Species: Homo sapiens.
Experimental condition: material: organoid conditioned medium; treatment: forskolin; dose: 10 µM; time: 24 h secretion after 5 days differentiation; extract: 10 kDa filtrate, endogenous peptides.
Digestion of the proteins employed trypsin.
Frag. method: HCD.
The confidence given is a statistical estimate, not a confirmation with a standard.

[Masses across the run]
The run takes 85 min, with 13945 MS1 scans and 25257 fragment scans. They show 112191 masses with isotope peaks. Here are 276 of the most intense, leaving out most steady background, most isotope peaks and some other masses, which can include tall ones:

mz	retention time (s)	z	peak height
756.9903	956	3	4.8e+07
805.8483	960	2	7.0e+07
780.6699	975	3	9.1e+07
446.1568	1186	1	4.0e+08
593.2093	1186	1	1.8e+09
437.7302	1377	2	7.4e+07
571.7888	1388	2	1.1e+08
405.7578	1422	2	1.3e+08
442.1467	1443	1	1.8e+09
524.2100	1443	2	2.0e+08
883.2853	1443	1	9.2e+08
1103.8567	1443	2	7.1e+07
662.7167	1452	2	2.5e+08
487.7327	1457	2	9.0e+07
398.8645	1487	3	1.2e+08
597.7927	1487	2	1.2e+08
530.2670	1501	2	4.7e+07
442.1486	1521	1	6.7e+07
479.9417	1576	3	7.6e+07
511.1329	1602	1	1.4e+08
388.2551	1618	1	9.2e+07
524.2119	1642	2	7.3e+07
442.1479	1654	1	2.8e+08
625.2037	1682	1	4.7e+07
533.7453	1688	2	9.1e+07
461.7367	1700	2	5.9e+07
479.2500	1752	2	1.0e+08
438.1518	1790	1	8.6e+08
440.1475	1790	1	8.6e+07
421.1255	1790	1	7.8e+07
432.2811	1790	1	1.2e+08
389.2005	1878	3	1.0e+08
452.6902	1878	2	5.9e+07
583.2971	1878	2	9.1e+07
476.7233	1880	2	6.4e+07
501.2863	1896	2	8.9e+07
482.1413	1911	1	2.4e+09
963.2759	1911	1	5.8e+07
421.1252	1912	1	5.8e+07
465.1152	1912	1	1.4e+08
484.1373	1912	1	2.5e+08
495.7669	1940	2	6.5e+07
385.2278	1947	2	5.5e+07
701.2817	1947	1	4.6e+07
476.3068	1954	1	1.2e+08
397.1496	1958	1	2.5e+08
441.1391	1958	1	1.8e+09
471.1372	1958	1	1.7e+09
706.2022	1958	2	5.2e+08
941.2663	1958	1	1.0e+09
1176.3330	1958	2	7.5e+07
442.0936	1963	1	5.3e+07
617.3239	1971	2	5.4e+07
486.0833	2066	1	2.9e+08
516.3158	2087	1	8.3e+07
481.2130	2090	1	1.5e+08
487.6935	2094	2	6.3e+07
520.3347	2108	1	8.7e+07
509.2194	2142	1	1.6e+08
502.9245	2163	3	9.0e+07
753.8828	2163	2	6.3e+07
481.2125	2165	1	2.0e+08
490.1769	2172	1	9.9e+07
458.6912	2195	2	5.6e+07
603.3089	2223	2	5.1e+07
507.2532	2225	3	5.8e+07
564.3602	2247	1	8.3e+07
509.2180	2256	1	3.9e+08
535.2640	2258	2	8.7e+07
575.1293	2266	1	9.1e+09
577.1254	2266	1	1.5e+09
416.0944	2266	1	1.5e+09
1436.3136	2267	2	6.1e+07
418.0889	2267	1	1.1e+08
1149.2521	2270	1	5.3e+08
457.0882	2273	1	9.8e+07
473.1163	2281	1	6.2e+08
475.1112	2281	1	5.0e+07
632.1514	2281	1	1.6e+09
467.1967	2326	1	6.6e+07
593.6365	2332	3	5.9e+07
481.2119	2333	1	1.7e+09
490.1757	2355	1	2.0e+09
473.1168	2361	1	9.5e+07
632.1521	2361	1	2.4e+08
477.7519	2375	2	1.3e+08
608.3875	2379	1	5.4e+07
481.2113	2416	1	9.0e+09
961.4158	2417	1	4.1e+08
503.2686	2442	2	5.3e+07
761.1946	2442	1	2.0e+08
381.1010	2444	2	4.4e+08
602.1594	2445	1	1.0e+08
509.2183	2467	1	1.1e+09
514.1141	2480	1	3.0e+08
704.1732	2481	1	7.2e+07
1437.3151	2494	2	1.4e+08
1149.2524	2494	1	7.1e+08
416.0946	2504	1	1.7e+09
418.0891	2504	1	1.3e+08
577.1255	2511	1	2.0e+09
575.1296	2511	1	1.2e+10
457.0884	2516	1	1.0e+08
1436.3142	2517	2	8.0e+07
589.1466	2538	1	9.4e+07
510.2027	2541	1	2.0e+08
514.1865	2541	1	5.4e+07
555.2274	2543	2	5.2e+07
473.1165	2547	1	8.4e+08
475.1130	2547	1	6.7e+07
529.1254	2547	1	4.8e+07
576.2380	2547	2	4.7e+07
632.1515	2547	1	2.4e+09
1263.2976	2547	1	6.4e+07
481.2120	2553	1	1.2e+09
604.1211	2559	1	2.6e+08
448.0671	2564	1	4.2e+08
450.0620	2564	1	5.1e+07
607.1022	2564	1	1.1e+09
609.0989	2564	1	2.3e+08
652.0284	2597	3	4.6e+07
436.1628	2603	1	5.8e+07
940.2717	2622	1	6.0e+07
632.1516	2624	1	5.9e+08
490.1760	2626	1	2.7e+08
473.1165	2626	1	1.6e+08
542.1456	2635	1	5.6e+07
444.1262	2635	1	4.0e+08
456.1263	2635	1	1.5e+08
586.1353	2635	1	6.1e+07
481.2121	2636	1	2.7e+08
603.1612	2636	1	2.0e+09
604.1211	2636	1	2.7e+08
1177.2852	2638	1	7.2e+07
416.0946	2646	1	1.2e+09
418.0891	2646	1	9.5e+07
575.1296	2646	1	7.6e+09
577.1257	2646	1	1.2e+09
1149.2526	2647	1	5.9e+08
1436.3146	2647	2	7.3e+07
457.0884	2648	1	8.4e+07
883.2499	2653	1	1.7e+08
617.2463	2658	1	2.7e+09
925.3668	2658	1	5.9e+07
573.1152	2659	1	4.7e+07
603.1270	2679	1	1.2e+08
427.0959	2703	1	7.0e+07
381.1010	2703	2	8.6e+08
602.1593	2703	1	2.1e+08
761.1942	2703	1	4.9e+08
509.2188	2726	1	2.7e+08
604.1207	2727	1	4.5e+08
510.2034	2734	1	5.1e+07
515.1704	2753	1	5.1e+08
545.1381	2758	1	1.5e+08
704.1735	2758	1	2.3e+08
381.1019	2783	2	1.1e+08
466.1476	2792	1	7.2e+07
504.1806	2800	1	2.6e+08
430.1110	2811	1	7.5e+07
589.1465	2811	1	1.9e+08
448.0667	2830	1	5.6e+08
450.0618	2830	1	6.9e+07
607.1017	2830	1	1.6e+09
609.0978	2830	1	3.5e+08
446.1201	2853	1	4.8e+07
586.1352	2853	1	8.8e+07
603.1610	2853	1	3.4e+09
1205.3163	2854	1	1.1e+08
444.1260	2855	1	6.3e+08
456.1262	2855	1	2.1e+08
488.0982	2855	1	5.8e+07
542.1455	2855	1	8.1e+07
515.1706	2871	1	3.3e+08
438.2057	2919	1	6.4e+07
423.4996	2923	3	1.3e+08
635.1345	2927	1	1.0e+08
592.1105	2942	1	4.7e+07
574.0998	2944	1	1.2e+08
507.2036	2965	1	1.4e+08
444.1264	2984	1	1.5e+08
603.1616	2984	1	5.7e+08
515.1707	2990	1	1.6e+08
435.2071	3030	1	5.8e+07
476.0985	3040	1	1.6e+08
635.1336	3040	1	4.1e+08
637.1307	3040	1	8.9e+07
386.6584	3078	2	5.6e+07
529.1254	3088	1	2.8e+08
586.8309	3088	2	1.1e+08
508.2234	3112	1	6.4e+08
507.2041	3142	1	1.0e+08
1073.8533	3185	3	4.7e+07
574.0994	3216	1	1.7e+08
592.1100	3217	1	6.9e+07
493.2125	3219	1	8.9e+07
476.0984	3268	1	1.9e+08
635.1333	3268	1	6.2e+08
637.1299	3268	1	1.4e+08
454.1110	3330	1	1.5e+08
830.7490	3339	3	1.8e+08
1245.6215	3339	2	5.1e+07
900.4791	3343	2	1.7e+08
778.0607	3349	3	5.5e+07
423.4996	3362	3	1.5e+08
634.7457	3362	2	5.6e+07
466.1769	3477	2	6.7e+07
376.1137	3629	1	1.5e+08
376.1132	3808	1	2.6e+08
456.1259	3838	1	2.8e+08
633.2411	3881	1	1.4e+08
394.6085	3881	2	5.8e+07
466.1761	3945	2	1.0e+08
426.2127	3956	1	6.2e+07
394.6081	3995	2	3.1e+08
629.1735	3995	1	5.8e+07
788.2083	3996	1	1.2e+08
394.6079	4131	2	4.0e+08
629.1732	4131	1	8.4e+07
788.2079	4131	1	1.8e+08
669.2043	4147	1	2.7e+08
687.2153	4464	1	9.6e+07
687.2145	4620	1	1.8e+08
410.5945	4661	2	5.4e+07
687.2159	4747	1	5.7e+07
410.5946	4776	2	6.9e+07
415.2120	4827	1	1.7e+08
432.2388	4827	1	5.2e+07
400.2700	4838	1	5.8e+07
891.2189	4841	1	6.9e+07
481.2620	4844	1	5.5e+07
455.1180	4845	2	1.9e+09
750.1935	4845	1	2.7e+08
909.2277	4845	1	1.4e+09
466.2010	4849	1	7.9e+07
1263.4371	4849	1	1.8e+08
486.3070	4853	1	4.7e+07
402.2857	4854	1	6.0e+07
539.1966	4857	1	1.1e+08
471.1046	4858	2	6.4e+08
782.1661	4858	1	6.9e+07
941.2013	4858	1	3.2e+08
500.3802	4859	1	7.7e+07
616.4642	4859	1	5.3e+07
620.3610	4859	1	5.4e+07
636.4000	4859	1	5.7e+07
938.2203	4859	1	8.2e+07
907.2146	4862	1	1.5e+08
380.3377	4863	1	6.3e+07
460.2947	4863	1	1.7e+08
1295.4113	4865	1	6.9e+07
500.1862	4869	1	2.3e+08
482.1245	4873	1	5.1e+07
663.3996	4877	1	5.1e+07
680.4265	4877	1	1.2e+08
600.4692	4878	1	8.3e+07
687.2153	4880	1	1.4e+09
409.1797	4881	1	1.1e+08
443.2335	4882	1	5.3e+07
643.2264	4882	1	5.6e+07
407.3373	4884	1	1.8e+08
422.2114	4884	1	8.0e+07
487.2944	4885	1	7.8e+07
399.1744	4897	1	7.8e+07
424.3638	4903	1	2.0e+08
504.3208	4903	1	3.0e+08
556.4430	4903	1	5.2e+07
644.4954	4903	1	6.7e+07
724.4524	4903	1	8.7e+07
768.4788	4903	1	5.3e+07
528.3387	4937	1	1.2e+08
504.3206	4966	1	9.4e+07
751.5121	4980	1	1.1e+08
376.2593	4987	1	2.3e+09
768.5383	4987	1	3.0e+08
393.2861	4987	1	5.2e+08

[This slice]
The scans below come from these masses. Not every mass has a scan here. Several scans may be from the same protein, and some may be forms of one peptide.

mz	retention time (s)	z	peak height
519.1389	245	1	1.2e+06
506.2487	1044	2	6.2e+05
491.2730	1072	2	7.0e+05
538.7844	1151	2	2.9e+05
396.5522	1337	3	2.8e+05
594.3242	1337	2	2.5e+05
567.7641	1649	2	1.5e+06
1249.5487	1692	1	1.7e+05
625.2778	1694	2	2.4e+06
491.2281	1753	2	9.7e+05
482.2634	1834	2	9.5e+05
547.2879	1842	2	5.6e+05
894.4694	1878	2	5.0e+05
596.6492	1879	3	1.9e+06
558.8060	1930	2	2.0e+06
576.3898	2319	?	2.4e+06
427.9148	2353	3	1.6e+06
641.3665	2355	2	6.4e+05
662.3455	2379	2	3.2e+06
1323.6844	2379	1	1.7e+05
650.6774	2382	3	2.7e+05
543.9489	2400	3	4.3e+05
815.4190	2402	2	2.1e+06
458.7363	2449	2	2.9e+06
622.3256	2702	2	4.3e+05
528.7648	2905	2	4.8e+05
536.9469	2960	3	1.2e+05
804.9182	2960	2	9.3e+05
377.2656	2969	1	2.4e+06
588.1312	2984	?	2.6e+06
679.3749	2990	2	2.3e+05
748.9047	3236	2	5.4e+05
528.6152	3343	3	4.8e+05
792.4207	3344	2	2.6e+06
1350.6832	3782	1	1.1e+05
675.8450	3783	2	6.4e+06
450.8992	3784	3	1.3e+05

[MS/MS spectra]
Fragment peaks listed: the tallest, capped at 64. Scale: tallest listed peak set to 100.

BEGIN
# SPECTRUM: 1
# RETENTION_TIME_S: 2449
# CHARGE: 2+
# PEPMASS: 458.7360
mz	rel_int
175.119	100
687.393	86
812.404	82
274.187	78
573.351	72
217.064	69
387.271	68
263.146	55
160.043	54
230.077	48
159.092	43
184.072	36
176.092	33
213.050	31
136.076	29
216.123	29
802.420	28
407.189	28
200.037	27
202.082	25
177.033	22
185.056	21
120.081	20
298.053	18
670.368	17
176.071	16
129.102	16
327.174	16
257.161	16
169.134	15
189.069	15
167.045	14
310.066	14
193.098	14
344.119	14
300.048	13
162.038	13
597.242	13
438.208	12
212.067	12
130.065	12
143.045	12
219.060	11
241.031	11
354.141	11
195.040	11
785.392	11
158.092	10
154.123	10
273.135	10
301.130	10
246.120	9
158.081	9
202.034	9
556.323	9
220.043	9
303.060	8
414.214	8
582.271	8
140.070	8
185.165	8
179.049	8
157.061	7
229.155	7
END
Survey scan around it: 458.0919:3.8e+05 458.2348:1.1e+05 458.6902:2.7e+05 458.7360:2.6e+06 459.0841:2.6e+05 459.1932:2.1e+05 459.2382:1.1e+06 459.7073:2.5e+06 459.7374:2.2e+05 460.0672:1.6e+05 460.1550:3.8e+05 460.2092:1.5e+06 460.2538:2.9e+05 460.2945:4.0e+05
Potential peptides:
1. NDNWLVR [very strong]
From: Cell migration-inducing and hyaluronan-binding protein (CEMIP, Q8WUJ3) (or a close relative)
Interpreted peaks: {"158.092": "y1-NH3+", "159.092": "imm. W", "175.119": "y1+", "202.082": "a2+", "212.067": "b2-H2O+", "213.050": "b2-NH3+", "230.077": "b2+", "257.161": "y2-NH3+", "273.135": "internal-NW-CO", "274.187": "y2+", "301.130": "internal-NW", "344.119": "b3+", "387.271": "y3+", "414.214": "internal-NWL", "556.323": "y4-NH3+", "573.351": "y4+", "670.368": "y5-NH3+", "687.393": "y5+", "785.392": "y6-NH3+", "802.420": "y6+"}

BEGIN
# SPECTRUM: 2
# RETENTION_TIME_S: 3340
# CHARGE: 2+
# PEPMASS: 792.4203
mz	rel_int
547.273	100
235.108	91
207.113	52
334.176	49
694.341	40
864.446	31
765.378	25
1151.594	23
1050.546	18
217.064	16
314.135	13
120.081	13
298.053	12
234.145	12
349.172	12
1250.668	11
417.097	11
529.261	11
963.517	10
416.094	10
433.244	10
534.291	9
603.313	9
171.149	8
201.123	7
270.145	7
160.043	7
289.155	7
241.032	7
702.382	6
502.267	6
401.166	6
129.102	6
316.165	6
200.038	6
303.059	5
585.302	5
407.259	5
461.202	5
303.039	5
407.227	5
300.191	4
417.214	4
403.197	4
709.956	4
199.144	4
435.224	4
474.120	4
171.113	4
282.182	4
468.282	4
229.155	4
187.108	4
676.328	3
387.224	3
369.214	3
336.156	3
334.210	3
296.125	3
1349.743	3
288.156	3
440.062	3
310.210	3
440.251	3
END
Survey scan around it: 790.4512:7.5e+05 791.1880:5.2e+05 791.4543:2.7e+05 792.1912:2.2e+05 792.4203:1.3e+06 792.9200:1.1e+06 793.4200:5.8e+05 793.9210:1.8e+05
Potential peptides:
1. SFVVTSVVAFPTDSK [very strong]
From: Suppressor of tumorigenicity 14 protein (ST14, Q9Y5Y6)
Interpreted peaks: {"120.081": "imm. F", "129.102": "y1-H2O+", "171.113": "internal-VA", "171.149": "internal-VV-CO", "187.108": "internal-SV", "199.144": "internal-VV", "201.123": "internal-VT", "207.113": "a2+", "234.145": "y2+", "235.108": "b2+", "270.145": "internal-VTS-H2O", "282.182": "internal-VVT-H2O", "288.156": "internal-VTS", "296.125": "internal-PTD-H2O", "300.191": "internal-VVT", "314.135": "internal-PTD", "316.165": "b3-H2O+", "334.176": "b3+", "349.172": "y3+", "387.224": "internal-VVTS", "401.166": "internal-PTDS", "417.214": "internal-AFPT", "433.244": "b4+", "461.202": "internal-FPTD", "529.261": "y5-H2O+", "534.291": "b5+", "547.273": "y5+", "603.313": "b6-H2O+", "676.328": "y6-H2O+", "694.341": "y6+", "702.382": "b7-H2O+", "765.378": "y7+", "864.446": "y8+", "963.517": "y9+", "1050.546": "y10+", "1151.594": "y11+", "1250.668": "y12+", "1349.743": "y13+"}

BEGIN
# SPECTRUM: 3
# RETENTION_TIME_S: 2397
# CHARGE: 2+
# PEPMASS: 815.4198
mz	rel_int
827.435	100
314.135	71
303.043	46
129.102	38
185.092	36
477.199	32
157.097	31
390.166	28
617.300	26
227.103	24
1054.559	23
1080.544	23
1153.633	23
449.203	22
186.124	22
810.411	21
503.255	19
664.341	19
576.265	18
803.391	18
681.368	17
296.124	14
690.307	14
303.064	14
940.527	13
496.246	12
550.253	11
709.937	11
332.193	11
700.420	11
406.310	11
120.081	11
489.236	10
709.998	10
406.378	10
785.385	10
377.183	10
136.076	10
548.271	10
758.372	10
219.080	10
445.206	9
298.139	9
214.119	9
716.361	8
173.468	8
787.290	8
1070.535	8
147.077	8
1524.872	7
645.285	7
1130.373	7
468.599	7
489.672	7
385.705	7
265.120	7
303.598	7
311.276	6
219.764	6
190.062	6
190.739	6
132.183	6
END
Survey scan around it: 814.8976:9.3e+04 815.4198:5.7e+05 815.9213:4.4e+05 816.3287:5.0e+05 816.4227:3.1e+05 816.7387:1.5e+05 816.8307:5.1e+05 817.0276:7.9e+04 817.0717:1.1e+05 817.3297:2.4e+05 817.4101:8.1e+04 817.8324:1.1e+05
Potential peptides:
1. SPEYVNLPINGNGKQ [very strong]
From: Glutathione S-transferase P (GSTP1, P09211)
Interpreted peaks: {"136.076": "imm. Y", "147.077": "y1+", "157.097": "a2+", "185.092": "b2+", "186.124": "internal-GK", "214.119": "internal-VN", "227.103": "internal-PE", "296.124": "b3-H2O+", "314.135": "b3+", "332.193": "y3+", "377.183": "internal-YVN", "390.166": "internal-PEY", "449.203": "a4+", "477.199": "b4+", "489.236": "internal-PEYV", "503.255": "y5+", "548.271": "a5+", "576.265": "b5+", "617.300": "y6+", "690.307": "b6+", "716.361": "internal-PEYVNL", "785.385": "b7-H2O+", "803.391": "b7+", "810.411": "y8-NH3+", "827.435": "y8+", "940.527": "y9+", "1054.559": "y10+", "1153.633": "y11+"}

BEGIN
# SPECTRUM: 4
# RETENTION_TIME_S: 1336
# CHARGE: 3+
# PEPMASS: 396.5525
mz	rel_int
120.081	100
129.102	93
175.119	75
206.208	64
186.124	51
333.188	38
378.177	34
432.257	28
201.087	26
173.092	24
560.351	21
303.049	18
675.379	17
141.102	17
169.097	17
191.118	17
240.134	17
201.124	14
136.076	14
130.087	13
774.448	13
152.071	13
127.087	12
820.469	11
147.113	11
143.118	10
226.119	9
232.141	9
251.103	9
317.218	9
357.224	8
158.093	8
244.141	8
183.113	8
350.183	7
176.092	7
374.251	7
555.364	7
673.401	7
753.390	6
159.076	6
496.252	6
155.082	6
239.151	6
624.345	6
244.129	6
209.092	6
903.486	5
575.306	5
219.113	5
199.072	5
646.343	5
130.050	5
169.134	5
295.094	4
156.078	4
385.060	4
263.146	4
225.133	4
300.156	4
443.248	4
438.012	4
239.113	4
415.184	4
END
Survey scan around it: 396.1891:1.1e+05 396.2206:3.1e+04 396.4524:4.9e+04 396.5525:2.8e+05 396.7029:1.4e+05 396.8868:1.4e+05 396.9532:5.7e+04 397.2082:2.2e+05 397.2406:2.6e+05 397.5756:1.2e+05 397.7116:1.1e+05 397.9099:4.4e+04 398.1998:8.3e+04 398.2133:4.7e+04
Potential peptides:
1. NVAEVDKVTGR [very strong]
From: Small ribosomal subunit protein eS21 (RPS21, P63220)
Interpreted peaks: {"158.093": "y1-NH3+", "175.119": "y1+", "186.124": "a2+", "232.141": "y2+", "300.156": "internal-VAE", "333.188": "y3+", "415.184": "internal-AEVD", "432.257": "y4+", "443.248": "y8-H2O++", "560.351": "y5+", "675.379": "y6+", "774.448": "y7+", "903.486": "y8+"}

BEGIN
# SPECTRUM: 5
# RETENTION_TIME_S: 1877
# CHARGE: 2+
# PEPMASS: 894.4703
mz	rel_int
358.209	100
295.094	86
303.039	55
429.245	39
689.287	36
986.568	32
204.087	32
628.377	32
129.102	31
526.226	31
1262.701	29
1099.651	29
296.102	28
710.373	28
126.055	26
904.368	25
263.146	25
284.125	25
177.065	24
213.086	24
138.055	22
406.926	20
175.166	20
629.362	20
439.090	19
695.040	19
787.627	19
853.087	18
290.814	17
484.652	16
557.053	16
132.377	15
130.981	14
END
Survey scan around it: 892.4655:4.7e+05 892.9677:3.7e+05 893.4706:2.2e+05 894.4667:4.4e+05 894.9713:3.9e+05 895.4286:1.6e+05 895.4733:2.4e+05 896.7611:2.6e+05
Potential peptides:
1. DPAGGQYLTVSAAKAPGGK [strong]
From: Nephronectin (NPNT, Q6UXI9)
Interpreted peaks: {"129.102": "y1-H2O+", "213.086": "b2+", "284.125": "b3+", "358.209": "y4+", "429.245": "y5+", "526.226": "b6+", "628.377": "y7+", "689.287": "b7+", "986.568": "y11+", "1099.651": "y12+", "1262.701": "y13+"}

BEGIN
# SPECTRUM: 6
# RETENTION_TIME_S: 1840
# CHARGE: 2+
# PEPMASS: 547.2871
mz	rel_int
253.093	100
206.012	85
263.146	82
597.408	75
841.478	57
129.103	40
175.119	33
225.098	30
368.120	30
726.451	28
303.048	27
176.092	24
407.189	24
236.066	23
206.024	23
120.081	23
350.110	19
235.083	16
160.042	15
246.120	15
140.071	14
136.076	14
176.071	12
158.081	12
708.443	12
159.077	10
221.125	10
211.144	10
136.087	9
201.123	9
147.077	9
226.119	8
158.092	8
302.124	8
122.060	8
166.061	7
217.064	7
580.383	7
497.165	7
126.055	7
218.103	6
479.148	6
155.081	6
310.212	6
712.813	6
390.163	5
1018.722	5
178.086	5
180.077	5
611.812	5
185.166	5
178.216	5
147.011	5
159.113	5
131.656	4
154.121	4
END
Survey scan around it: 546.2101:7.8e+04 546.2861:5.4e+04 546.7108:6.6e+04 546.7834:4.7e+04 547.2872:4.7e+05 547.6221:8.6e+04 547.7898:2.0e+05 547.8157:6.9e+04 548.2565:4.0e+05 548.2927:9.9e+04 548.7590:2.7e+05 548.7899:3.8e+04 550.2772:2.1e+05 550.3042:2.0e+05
Potential peptides:
1. DHDEPIVLR [very strong]
From: Cell migration-inducing and hyaluronan-binding protein (CEMIP, Q8WUJ3)
Interpreted peaks: {"158.092": "y1-NH3+", "175.119": "y1+", "211.144": "internal-PI", "225.098": "a2+", "235.083": "b2-H2O+", "253.093": "b2+", "310.212": "internal-PIV", "350.110": "b3-H2O+", "368.120": "b3+", "479.148": "b4-H2O+", "497.165": "b4+", "580.383": "y5-NH3+", "597.408": "y5+", "708.443": "y6-H2O+", "726.451": "y6+", "841.478": "y7+"}

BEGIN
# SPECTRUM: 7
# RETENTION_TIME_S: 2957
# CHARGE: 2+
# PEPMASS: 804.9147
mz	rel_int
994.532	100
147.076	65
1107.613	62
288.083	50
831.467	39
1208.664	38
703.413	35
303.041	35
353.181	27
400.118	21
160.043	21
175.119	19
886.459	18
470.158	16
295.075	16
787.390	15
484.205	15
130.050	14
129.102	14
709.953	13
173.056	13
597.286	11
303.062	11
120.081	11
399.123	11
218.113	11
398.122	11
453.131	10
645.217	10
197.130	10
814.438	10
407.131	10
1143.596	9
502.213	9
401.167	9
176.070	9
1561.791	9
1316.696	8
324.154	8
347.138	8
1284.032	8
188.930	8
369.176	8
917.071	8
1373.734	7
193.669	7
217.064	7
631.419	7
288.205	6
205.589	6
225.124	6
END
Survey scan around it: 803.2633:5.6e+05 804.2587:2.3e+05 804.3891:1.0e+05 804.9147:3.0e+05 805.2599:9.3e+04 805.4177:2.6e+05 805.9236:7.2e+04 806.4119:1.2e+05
Potential peptides:
1. DGDLTLYQSNTILR [very strong]
From: Glutathione S-transferase P (GSTP1, P09211)
Interpreted peaks: {"173.056": "b2+", "175.119": "y1+", "288.083": "b3+", "288.205": "y2+", "401.167": "b4+", "484.205": "b5-H2O+", "502.213": "b5+", "597.286": "b6-H2O+", "703.413": "y6+", "814.438": "y7-NH3+", "831.467": "y7+", "994.532": "y8+", "1107.613": "y9+", "1208.664": "y10+"}

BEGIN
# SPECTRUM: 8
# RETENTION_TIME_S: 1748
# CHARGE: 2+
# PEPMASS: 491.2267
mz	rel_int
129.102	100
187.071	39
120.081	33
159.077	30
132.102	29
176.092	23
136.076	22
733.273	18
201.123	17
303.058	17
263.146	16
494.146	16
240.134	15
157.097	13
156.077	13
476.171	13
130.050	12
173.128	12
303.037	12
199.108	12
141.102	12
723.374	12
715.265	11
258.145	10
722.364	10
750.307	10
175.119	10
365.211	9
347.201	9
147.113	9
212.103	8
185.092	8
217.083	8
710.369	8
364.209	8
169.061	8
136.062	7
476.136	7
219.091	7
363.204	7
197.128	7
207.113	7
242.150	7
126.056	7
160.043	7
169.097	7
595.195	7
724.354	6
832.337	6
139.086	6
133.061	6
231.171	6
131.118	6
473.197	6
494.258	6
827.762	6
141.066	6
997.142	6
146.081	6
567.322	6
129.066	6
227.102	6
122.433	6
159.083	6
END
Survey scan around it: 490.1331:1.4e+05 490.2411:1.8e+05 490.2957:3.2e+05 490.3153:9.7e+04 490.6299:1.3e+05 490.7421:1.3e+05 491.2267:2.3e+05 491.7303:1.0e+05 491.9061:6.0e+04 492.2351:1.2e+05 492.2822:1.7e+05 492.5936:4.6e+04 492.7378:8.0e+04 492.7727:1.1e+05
Potential peptides: no confident match

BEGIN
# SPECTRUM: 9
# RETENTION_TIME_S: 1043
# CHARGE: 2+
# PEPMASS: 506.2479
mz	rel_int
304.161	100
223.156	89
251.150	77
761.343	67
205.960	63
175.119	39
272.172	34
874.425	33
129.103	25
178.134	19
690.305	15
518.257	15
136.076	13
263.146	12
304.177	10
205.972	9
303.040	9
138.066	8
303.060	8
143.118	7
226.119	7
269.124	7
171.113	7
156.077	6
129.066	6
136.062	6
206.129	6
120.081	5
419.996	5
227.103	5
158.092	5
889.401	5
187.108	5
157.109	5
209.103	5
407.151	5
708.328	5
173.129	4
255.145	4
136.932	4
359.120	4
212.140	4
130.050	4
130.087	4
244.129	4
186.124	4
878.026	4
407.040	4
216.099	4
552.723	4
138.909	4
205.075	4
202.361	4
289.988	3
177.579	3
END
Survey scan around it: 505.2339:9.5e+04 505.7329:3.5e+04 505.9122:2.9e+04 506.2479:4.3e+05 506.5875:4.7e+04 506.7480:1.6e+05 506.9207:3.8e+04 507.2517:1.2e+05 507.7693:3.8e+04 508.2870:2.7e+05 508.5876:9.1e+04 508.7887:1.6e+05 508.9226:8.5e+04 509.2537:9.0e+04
Potential peptides:
1. HLAGDVDER [very strong]
From: Cell migration-inducing and hyaluronan-binding protein (CEMIP, Q8WUJ3)
Interpreted peaks: {"129.066": "internal-AG", "157.109": "y1-H2O+", "158.092": "y1-NH3+", "175.119": "y1+", "223.156": "a2+", "251.150": "b2+", "304.161": "y2+", "304.177": "b3-H2O+", "518.257": "y4+", "690.305": "y6+", "708.328": "b7+", "761.343": "y7+", "874.425": "y8+"}

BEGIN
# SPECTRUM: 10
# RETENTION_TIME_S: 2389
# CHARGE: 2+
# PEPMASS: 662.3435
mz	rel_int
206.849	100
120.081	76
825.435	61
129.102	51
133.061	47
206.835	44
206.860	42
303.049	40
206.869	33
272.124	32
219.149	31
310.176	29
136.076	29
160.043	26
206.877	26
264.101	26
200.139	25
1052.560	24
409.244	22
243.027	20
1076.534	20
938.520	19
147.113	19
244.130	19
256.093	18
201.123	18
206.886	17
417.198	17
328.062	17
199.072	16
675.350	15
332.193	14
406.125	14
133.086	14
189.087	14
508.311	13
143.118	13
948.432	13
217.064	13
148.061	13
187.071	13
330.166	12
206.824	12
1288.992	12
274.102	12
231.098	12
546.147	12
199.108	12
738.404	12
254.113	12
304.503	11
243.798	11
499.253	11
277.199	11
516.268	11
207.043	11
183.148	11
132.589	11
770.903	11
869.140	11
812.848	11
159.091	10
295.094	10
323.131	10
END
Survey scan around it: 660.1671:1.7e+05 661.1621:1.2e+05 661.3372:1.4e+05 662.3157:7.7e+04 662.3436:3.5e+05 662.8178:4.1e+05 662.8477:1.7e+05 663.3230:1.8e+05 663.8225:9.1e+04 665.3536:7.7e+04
Potential peptides:
1. DGVNLSTEVVYK [very strong]
From: Cell migration-inducing and hyaluronan-binding protein (CEMIP, Q8WUJ3)
Interpreted peaks: {"129.102": "y1-H2O+", "136.076": "imm. Y", "147.113": "y1+", "244.130": "a3+", "254.113": "b3-H2O+", "272.124": "b3+", "310.176": "y2+", "330.166": "internal-TEV", "409.244": "y3+", "417.198": "internal-STEV", "499.253": "b5+", "508.311": "y4+", "738.404": "y6+", "825.435": "y7+", "938.520": "y8+", "1052.560": "y9+"}

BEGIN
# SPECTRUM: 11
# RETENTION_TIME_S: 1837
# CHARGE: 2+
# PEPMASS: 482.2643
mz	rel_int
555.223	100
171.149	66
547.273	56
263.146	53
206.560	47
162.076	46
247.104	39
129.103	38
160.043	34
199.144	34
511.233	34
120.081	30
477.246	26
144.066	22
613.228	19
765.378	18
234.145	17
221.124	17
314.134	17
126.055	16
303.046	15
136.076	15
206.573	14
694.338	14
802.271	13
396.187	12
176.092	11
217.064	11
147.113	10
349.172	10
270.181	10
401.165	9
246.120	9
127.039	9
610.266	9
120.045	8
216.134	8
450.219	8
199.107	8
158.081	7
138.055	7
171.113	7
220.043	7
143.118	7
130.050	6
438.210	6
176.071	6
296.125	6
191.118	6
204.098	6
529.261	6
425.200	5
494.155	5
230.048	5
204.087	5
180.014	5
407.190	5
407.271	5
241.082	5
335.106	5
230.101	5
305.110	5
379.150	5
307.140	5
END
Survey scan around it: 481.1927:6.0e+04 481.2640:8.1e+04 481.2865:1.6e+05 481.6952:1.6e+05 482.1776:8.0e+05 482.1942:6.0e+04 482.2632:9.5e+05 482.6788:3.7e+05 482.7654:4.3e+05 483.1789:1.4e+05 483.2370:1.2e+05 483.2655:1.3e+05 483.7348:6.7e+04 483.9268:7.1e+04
Relative to scan 2, the neutral mass is about 620.31 Da lighter. The peaks in common include scan 2's y2+, y3+, y5+, y6+ and y7+.
Potential peptides:
1. VVAFPTDSK [very strong]
From: Suppressor of tumorigenicity 14 protein (ST14, Q9Y5Y6)
Interpreted peaks: {"120.081": "imm. F", "129.103": "y1-H2O+", "147.113": "y1+", "171.149": "a2+", "199.144": "b2+", "216.134": "y2-H2O+", "234.145": "y2+", "270.181": "b3+", "296.125": "internal-PTD-H2O", "314.134": "internal-PTD", "349.172": "y3+", "401.165": "internal-PTDS", "450.219": "y4+", "529.261": "y5-H2O+", "547.273": "y5+", "694.338": "y6+", "765.378": "y7+"}

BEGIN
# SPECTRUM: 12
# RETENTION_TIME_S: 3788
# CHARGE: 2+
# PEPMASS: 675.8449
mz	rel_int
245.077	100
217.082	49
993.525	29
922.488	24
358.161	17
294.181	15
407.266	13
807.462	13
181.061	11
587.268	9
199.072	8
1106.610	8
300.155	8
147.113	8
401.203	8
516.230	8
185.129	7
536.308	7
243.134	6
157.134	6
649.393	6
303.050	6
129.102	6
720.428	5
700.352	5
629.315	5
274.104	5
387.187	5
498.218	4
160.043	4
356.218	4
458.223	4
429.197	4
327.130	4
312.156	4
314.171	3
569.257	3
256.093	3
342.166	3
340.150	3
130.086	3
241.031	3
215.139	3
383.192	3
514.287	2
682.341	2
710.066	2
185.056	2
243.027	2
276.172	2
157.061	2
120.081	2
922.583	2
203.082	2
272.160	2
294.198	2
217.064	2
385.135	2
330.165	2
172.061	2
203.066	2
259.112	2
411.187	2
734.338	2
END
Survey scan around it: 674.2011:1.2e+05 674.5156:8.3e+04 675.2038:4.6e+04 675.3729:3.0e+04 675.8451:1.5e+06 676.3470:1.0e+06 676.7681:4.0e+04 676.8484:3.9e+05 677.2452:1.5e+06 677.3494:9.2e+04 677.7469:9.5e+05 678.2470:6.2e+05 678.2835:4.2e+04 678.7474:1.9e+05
Potential peptides:
1. DELADSALEIFK [very strong]
From: Transforming growth factor-beta-induced protein ig-h3 (TGFBI, Q15582)
Interpreted peaks: {"120.081": "imm. F", "129.102": "y1-H2O+", "130.086": "y1-NH3+", "147.113": "y1+", "157.134": "internal-LA-CO", "185.056": "internal-DS-H2O", "185.129": "internal-LA", "203.066": "internal-DS", "215.139": "internal-EL-CO", "217.082": "a2+", "243.134": "internal-EL", "245.077": "b2+", "256.093": "internal-ADS-H2O", "272.160": "internal-SAL", "274.104": "internal-ADS", "276.172": "y2-H2O+", "294.181": "y2+", "300.155": "internal-LAD", "314.171": "internal-ELA", "330.165": "a3+", "340.150": "b3-H2O+", "356.218": "internal-LEI", "358.161": "b3+", "387.187": "internal-LADS", "401.203": "a4+", "407.266": "y3+", "411.187": "b4-H2O+", "429.197": "b4+", "536.308": "y4+", "649.393": "y5+", "720.428": "y6+", "807.462": "y7+", "922.488": "y8+", "993.525": "y9+", "1106.610": "y10+"}

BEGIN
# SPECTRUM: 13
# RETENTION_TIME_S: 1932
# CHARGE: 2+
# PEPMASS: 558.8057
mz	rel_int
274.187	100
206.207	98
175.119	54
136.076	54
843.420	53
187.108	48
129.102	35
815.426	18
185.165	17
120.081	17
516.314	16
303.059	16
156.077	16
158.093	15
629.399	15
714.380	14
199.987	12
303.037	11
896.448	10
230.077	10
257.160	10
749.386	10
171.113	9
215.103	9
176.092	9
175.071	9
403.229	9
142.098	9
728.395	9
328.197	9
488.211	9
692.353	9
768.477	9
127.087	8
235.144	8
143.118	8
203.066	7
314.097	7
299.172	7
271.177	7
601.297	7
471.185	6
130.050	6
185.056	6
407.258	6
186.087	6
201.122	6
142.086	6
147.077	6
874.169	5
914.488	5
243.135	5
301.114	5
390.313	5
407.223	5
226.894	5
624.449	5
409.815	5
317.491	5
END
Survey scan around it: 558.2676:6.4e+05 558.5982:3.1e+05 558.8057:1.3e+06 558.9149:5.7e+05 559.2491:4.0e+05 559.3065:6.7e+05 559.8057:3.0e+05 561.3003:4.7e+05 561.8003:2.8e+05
Potential peptides:
1. DSERLLEVR [very strong]
From: Argininosuccinate lyase (ASL, P04424)
Interpreted peaks: {"158.093": "y1-NH3+", "175.071": "a2+", "175.119": "y1+", "185.056": "b2-H2O+", "203.066": "b2+", "257.160": "y2-NH3+", "274.187": "y2+", "314.097": "b3-H2O+", "403.229": "y3+", "471.185": "b4-NH3+", "488.211": "b4+", "516.314": "y4+", "601.297": "b5+", "629.399": "y5+", "714.380": "b6+", "768.477": "y6-NH3+", "815.426": "a7+", "843.420": "b7+"}

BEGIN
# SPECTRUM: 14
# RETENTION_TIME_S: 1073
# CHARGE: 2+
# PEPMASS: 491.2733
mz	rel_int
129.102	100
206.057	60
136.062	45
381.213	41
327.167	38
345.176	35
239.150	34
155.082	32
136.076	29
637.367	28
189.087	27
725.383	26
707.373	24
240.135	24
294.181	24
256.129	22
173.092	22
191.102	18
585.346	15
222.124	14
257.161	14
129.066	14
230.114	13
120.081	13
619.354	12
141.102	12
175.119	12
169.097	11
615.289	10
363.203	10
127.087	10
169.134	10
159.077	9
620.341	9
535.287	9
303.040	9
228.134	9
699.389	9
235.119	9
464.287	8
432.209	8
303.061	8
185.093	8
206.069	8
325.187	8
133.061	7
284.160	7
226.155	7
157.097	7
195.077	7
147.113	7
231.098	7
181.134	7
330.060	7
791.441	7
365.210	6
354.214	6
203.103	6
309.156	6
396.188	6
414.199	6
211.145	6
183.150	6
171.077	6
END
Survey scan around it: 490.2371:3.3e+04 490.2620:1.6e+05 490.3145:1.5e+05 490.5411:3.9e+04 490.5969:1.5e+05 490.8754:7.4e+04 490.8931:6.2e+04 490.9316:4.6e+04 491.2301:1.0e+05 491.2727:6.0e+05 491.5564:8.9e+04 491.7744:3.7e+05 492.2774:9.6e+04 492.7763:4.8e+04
Potential peptides:
1. KQPPVSPGTA [very strong]
From: High mobility group protein HMG-I/HMG-Y (HMGA1, P17096)
Interpreted peaks: {"173.092": "y2-H2O+", "191.102": "y2+", "230.114": "y3-H2O+", "239.150": "b2-H2O+", "240.135": "b2-NH3+", "256.129": "internal-PGT", "257.161": "b2+", "284.160": "internal-PVS", "294.181": "internal-PPV", "327.167": "y4-H2O+", "345.176": "y4+", "354.214": "b3+", "381.213": "internal-PPVS", "414.199": "y5-H2O+", "432.209": "y5+", "535.287": "internal-PPVSPG", "619.354": "b6-H2O+", "620.341": "b6-NH3+", "637.367": "b6+", "707.373": "y8-H2O+", "725.383": "y8+", "791.441": "b8+"}

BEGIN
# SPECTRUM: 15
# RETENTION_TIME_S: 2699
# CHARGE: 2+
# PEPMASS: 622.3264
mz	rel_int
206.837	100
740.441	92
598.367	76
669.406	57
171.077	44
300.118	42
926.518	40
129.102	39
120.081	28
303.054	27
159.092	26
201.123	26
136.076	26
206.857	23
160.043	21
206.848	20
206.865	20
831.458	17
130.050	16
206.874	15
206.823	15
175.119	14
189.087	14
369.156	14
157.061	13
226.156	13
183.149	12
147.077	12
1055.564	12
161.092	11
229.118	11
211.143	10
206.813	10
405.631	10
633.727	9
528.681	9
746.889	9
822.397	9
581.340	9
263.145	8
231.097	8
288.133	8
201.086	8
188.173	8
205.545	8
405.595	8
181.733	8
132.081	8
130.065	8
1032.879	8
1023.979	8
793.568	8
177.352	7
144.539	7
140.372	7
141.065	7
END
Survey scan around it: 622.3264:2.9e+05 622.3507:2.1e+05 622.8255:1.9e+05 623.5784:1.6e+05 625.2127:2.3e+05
Potential peptides:
1. STEWAAPNVLR [very strong]
From: Methanethiol oxidase (SELENBP1, Q13228)
Interpreted peaks: {"159.092": "imm. W", "161.092": "a2+", "171.077": "b2-H2O+", "175.119": "y1+", "189.087": "b2+", "300.118": "b3-H2O+", "581.340": "y5-NH3+", "598.367": "y5+", "669.406": "y6+", "740.441": "y7+", "926.518": "y8+", "1055.564": "y9+"}

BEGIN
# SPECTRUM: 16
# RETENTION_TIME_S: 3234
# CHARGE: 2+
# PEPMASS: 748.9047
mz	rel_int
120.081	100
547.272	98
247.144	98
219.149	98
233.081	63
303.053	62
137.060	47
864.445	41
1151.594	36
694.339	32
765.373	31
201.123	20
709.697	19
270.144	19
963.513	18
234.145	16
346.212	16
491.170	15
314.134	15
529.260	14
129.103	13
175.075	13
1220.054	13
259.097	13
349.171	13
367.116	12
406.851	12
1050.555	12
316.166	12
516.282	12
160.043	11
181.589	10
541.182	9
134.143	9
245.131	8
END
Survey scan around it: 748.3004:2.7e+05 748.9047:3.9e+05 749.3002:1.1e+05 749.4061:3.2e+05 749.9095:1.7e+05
Relative to scan 2, the neutral mass is about 87.03 Da lighter. Recurring here: that scan's y3+, y5+, y6+, y7+, y8+, y9+, y10+ and y11+. Shifted by that mass: that scan's b3+ to 247.144 (b2+ here), b4+ to 346.212 (b3+ here).
Potential peptides:
1. FVVTSVVAFPTDSK [very strong]
From: Suppressor of tumorigenicity 14 protein (ST14, Q9Y5Y6)
Interpreted peaks: {"120.081": "imm. F", "129.103": "y1-H2O+", "201.123": "internal-VT", "219.149": "a2+", "234.145": "y2+", "247.144": "b2+", "314.134": "internal-PTD", "316.166": "internal-AFP", "346.212": "b3+", "349.171": "y3+", "516.282": "b5-H2O+", "529.260": "y5-H2O+", "547.272": "y5+", "694.339": "y6+", "765.373": "y7+", "864.445": "y8+", "963.513": "y9+", "1050.555": "y10+", "1151.594": "y11+"}

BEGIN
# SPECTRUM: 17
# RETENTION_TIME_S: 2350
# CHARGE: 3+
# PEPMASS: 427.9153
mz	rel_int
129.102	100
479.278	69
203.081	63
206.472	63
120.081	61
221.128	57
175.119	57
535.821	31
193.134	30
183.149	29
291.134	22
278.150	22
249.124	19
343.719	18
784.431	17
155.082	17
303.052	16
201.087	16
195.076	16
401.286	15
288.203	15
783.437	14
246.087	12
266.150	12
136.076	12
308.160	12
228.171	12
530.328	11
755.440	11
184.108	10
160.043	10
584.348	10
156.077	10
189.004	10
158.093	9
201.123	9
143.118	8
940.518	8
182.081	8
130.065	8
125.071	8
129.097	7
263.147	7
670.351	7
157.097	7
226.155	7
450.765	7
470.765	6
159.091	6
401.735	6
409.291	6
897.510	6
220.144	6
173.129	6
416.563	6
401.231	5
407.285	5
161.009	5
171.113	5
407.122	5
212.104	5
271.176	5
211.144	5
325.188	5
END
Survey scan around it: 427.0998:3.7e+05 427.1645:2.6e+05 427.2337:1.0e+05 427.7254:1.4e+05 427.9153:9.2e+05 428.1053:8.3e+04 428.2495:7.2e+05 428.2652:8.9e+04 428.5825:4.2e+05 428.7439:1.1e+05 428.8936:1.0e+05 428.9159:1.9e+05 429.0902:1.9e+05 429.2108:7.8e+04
Potential peptides:
1. NPLGVDRELLR [very strong]
From: Argininosuccinate lyase (ASL, P04424)
Interpreted peaks: {"158.093": "y1-NH3+", "175.119": "y1+", "184.108": "a2+", "195.076": "b2-NH3+", "212.104": "b2+", "271.176": "y2-NH3+", "288.203": "y2+", "308.160": "b3-NH3+", "325.188": "b3+", "343.719": "y5++", "401.231": "y6++", "401.286": "y3+", "450.765": "y7++", "470.765": "y8-NH3++", "479.278": "y8++", "530.328": "y4+", "535.821": "y9++", "584.348": "y10++", "783.437": "y6-H2O+", "784.431": "y6-NH3+", "940.518": "y8-NH3+"}

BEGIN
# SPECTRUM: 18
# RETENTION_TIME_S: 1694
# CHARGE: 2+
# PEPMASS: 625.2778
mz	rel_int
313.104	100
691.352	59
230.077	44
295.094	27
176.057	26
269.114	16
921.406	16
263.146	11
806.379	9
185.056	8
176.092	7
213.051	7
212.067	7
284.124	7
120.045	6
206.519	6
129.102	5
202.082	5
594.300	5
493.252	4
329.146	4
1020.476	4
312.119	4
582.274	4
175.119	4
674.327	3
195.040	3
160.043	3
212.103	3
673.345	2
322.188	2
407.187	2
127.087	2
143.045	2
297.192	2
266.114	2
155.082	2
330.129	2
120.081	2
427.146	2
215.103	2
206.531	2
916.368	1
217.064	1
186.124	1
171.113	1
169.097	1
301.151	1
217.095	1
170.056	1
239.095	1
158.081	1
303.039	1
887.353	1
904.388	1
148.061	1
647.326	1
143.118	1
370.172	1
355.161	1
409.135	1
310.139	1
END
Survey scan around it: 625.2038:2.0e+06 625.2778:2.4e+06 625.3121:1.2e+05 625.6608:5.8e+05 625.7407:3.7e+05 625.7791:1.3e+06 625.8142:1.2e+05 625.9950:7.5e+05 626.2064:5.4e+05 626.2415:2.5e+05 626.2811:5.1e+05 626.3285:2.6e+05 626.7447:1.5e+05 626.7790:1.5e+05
Potential peptides:
1. DNVDDPTGNFR [very strong]
From: Vesicular integral-membrane protein VIP36 (LMAN2, Q12907)
Interpreted peaks: {"120.081": "imm. F", "175.119": "y1+", "202.082": "a2+", "212.067": "b2-H2O+", "213.051": "b2-NH3+", "215.103": "internal-VD", "230.077": "b2+", "301.151": "a3+", "312.119": "b3-NH3+", "322.188": "y2+", "329.146": "b3+", "330.129": "internal-VDD", "370.172": "internal-PTGN", "427.146": "b4-NH3+", "493.252": "y4+", "594.300": "y5+", "673.345": "y6-H2O+", "674.327": "y6-NH3+", "691.352": "y6+", "806.379": "y7+", "904.388": "y8-NH3+", "921.406": "y8+", "1020.476": "y9+"}

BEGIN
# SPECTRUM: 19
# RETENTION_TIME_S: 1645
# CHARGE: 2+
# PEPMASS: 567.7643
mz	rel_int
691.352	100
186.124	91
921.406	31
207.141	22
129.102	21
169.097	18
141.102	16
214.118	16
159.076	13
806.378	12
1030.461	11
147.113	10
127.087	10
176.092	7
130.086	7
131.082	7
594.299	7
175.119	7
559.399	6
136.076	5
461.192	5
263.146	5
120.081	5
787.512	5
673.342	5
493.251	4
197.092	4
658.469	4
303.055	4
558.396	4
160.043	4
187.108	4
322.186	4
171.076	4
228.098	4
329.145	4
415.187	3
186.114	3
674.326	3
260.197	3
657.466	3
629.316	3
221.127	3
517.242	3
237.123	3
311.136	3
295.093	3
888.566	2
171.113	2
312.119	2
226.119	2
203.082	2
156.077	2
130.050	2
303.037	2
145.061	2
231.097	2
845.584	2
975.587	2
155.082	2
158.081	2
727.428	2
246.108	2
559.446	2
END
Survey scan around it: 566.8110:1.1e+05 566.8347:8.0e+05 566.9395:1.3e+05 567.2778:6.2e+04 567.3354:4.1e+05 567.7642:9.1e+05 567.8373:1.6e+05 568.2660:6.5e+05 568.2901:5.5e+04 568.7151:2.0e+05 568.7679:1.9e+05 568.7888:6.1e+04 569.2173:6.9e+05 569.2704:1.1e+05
Against scan 18, this peptide measures about 115.03 Da lighter. Shared peaks include that scan's y1+, y2+, y4+, y5+, y6+, y7+ and y8+. Moved by the same mass: scan 18's b3+ to 214.118 (b2+ here).
Potential peptides:
1. NVDDPTGNFR [very strong]
From: Vesicular integral-membrane protein VIP36 (LMAN2, Q12907)
Interpreted peaks: {"120.081": "imm. F", "131.082": "internal-TG-CO", "159.076": "internal-TG", "175.119": "y1+", "186.124": "a2+", "197.092": "b2-NH3+", "214.118": "b2+", "311.136": "b3-H2O+", "312.119": "b3-NH3+", "322.186": "y2+", "329.145": "b3+", "493.251": "y4+", "517.242": "internal-PTGNF", "594.299": "y5+", "673.342": "y6-H2O+", "674.326": "y6-NH3+", "691.352": "y6+", "806.378": "y7+", "921.406": "y8+"}

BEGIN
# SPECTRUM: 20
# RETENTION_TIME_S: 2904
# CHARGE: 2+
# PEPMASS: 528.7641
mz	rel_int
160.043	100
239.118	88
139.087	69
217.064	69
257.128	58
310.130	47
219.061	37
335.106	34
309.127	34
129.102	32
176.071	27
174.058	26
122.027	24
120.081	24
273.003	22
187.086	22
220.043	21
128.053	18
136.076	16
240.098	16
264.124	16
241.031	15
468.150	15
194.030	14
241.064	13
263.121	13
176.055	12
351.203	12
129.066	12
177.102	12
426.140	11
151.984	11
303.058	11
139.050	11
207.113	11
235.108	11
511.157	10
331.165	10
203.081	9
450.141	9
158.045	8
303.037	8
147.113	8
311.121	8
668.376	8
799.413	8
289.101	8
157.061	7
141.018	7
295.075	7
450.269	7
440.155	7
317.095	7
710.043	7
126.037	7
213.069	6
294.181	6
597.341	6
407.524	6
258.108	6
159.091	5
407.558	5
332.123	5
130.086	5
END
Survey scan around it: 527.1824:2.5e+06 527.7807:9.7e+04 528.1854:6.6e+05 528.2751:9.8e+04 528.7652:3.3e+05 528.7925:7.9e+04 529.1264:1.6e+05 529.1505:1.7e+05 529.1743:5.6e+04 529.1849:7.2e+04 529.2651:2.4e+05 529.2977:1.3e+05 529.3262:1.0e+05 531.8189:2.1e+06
Potential peptides:
1. EQMAFVGFK [strong]
From: Cell migration-inducing and hyaluronan-binding protein (CEMIP, Q8WUJ3)
Interpreted peaks: {"120.081": "imm. F", "129.102": "y1-H2O+", "130.086": "y1-NH3+", "147.113": "y1+", "240.098": "b2-H2O+", "258.108": "b2+", "294.181": "y2+", "351.203": "y3+", "450.269": "y4+", "597.341": "y5+", "668.376": "y6+", "799.413": "y7+"}

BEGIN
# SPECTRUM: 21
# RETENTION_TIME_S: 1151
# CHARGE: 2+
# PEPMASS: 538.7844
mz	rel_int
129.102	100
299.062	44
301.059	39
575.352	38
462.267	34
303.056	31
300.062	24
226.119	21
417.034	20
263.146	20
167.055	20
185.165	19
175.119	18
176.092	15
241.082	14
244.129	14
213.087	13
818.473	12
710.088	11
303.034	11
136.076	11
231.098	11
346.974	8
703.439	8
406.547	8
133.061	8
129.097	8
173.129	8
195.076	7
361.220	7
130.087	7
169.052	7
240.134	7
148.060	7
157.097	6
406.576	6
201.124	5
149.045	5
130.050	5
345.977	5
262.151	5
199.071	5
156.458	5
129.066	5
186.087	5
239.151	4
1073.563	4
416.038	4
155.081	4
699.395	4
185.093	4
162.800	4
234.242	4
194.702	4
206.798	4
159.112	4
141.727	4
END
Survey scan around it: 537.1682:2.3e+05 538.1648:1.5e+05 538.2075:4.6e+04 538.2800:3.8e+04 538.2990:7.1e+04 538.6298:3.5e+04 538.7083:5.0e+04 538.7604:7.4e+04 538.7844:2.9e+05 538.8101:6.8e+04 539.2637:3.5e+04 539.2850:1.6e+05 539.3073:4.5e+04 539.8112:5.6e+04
Potential peptides:
1. EEDKLTVSR [very strong]
From: ATP synthase F(1) complex subunit beta, mitochondrial (ATP5F1B, P06576)
Interpreted peaks: {"175.119": "y1+", "231.098": "a2+", "241.082": "b2-H2O+", "262.151": "y2+", "361.220": "y3+", "462.267": "y4+", "575.352": "y5+", "818.473": "y7+"}

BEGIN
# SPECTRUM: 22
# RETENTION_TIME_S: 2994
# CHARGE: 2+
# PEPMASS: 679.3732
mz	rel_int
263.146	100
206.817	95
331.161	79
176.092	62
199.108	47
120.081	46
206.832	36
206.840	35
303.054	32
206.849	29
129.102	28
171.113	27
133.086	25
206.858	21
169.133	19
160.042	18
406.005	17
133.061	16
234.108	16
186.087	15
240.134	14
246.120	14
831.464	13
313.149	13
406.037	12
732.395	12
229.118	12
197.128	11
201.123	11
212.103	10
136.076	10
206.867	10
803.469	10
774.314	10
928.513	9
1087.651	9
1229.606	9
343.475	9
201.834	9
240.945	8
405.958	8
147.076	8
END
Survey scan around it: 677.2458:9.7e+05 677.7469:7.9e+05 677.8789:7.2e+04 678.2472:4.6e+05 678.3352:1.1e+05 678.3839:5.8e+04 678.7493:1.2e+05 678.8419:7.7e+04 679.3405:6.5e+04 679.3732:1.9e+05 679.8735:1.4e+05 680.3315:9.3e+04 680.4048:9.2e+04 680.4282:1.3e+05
Potential peptides:
1. VEKFDLVPVPTN [very strong]
From: Gelsolin (GSN, P06396)
Interpreted peaks: {"120.081": "imm. F", "133.061": "y1+", "201.123": "a2+", "229.118": "b2+", "234.108": "y2+", "313.149": "y3-H2O+", "331.161": "y3+", "732.395": "b6+", "803.469": "a7+", "831.464": "b7+", "928.513": "b8+"}

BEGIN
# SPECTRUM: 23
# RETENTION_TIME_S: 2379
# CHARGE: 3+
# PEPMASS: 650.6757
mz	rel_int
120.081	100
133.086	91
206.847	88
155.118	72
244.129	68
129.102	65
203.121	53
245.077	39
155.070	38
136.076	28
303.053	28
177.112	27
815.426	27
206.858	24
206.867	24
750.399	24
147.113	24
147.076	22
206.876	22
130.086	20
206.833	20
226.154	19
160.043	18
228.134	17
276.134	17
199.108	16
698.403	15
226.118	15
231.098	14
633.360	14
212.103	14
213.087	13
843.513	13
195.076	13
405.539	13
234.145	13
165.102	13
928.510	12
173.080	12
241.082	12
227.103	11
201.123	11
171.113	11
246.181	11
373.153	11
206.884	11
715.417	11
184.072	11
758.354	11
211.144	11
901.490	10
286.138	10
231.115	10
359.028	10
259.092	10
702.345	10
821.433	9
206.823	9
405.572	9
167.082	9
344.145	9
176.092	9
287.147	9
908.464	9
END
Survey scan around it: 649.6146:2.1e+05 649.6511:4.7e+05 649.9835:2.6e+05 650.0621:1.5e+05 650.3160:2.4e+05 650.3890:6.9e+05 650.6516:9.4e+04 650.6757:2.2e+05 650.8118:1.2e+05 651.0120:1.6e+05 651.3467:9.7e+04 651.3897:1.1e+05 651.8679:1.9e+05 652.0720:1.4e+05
Potential peptides:
1. LSDRETLLNSATTSLNSK [strong]
From: T-complex protein 1 subunit delta (CCT4, P50991)
Interpreted peaks: {"129.102": "y1-H2O+", "130.086": "y1-NH3+", "147.113": "y1+", "201.123": "b2+", "234.145": "y2+", "702.345": "b6+", "750.399": "y7+", "815.426": "b7+", "821.433": "y8+", "908.464": "y9+", "928.510": "b8+"}

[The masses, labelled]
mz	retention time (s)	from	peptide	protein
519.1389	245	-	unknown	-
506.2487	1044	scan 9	HLAGDVDER	CEMIP
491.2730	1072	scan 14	KQPPVSPGTA	HMGA1
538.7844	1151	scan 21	EEDKLTVSR	ATP5F1B
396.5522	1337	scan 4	NVAEVDKVTGR	RPS21
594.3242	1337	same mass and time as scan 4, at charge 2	NVAEVDKVTGR	RPS21
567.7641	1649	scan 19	NVDDPTGNFR	LMAN2
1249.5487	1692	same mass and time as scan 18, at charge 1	DNVDDPTGNFR	LMAN2
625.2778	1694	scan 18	DNVDDPTGNFR	LMAN2
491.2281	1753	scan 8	unknown	-
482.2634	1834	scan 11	VVAFPTDSK	ST14
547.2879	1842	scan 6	DHDEPIVLR	CEMIP
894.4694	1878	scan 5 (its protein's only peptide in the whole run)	DPAGGQYLTVSAAKAPGGK	NPNT (rests on one peptide)
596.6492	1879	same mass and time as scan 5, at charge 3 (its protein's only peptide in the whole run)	DPAGGQYLTVSAAKAPGGK	NPNT (rests on one peptide)
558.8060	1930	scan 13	DSERLLEVR	ASL
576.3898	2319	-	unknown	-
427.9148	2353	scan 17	NPLGVDRELLR	ASL
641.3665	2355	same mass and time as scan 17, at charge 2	NPLGVDRELLR	ASL
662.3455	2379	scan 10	DGVNLSTEVVYK	CEMIP
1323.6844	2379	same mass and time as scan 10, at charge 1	DGVNLSTEVVYK	CEMIP
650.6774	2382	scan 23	LSDRETLLNSATTSLNSK	CCT4
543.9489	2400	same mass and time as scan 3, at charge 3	SPEYVNLPINGNGKQ	GSTP1
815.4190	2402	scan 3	SPEYVNLPINGNGKQ	GSTP1
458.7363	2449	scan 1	NDNWLVR	CEMIP (or a close relative)
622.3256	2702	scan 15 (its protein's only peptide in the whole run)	STEWAAPNVLR	SELENBP1 (rests on one peptide)
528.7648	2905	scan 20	EQMAFVGFK	CEMIP
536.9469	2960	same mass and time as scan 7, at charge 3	DGDLTLYQSNTILR	GSTP1
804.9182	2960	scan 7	DGDLTLYQSNTILR	GSTP1
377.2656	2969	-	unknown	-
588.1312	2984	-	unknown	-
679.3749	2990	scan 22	VEKFDLVPVPTN	GSN
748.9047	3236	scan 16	FVVTSVVAFPTDSK	ST14
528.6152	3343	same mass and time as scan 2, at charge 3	SFVVTSVVAFPTDSK	ST14
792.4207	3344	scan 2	SFVVTSVVAFPTDSK	ST14
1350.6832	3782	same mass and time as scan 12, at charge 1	DELADSALEIFK	TGFBI
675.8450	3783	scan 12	DELADSALEIFK	TGFBI
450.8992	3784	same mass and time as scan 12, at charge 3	DELADSALEIFK	TGFBI

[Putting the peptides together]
- Scans 1, 6, 9, 10 and 20: 5 peptides of Cell migration-inducing and hyaluronan-binding protein (CEMIP, Q8WUJ3). These scans cover residues 87-95, 367-378, 560-568, 976-982 and 1320-1328 of its 1361 residues. 1 of the peptides could also come from a close relative.
- Scans 2, 11 and 16: 3 peptides of Suppressor of tumorigenicity 14 protein (ST14, Q9Y5Y6). These scans cover residues 190-204 of its 855 residues.
- Scans 3 and 7: 2 peptides of Glutathione S-transferase P (GSTP1, P09211). These scans cover residues 58-71 and 196-210 of its 210 residues.
- Scans 13 and 17: 2 peptides of Argininosuccinate lyase (ASL, P04424). These scans cover residues 183-191 and 207-217 of its 464 residues.
- Scans 18 and 19: 2 peptides of Vesicular integral-membrane protein VIP36 (LMAN2, Q12907). These scans cover residues 304-314 of its 356 residues.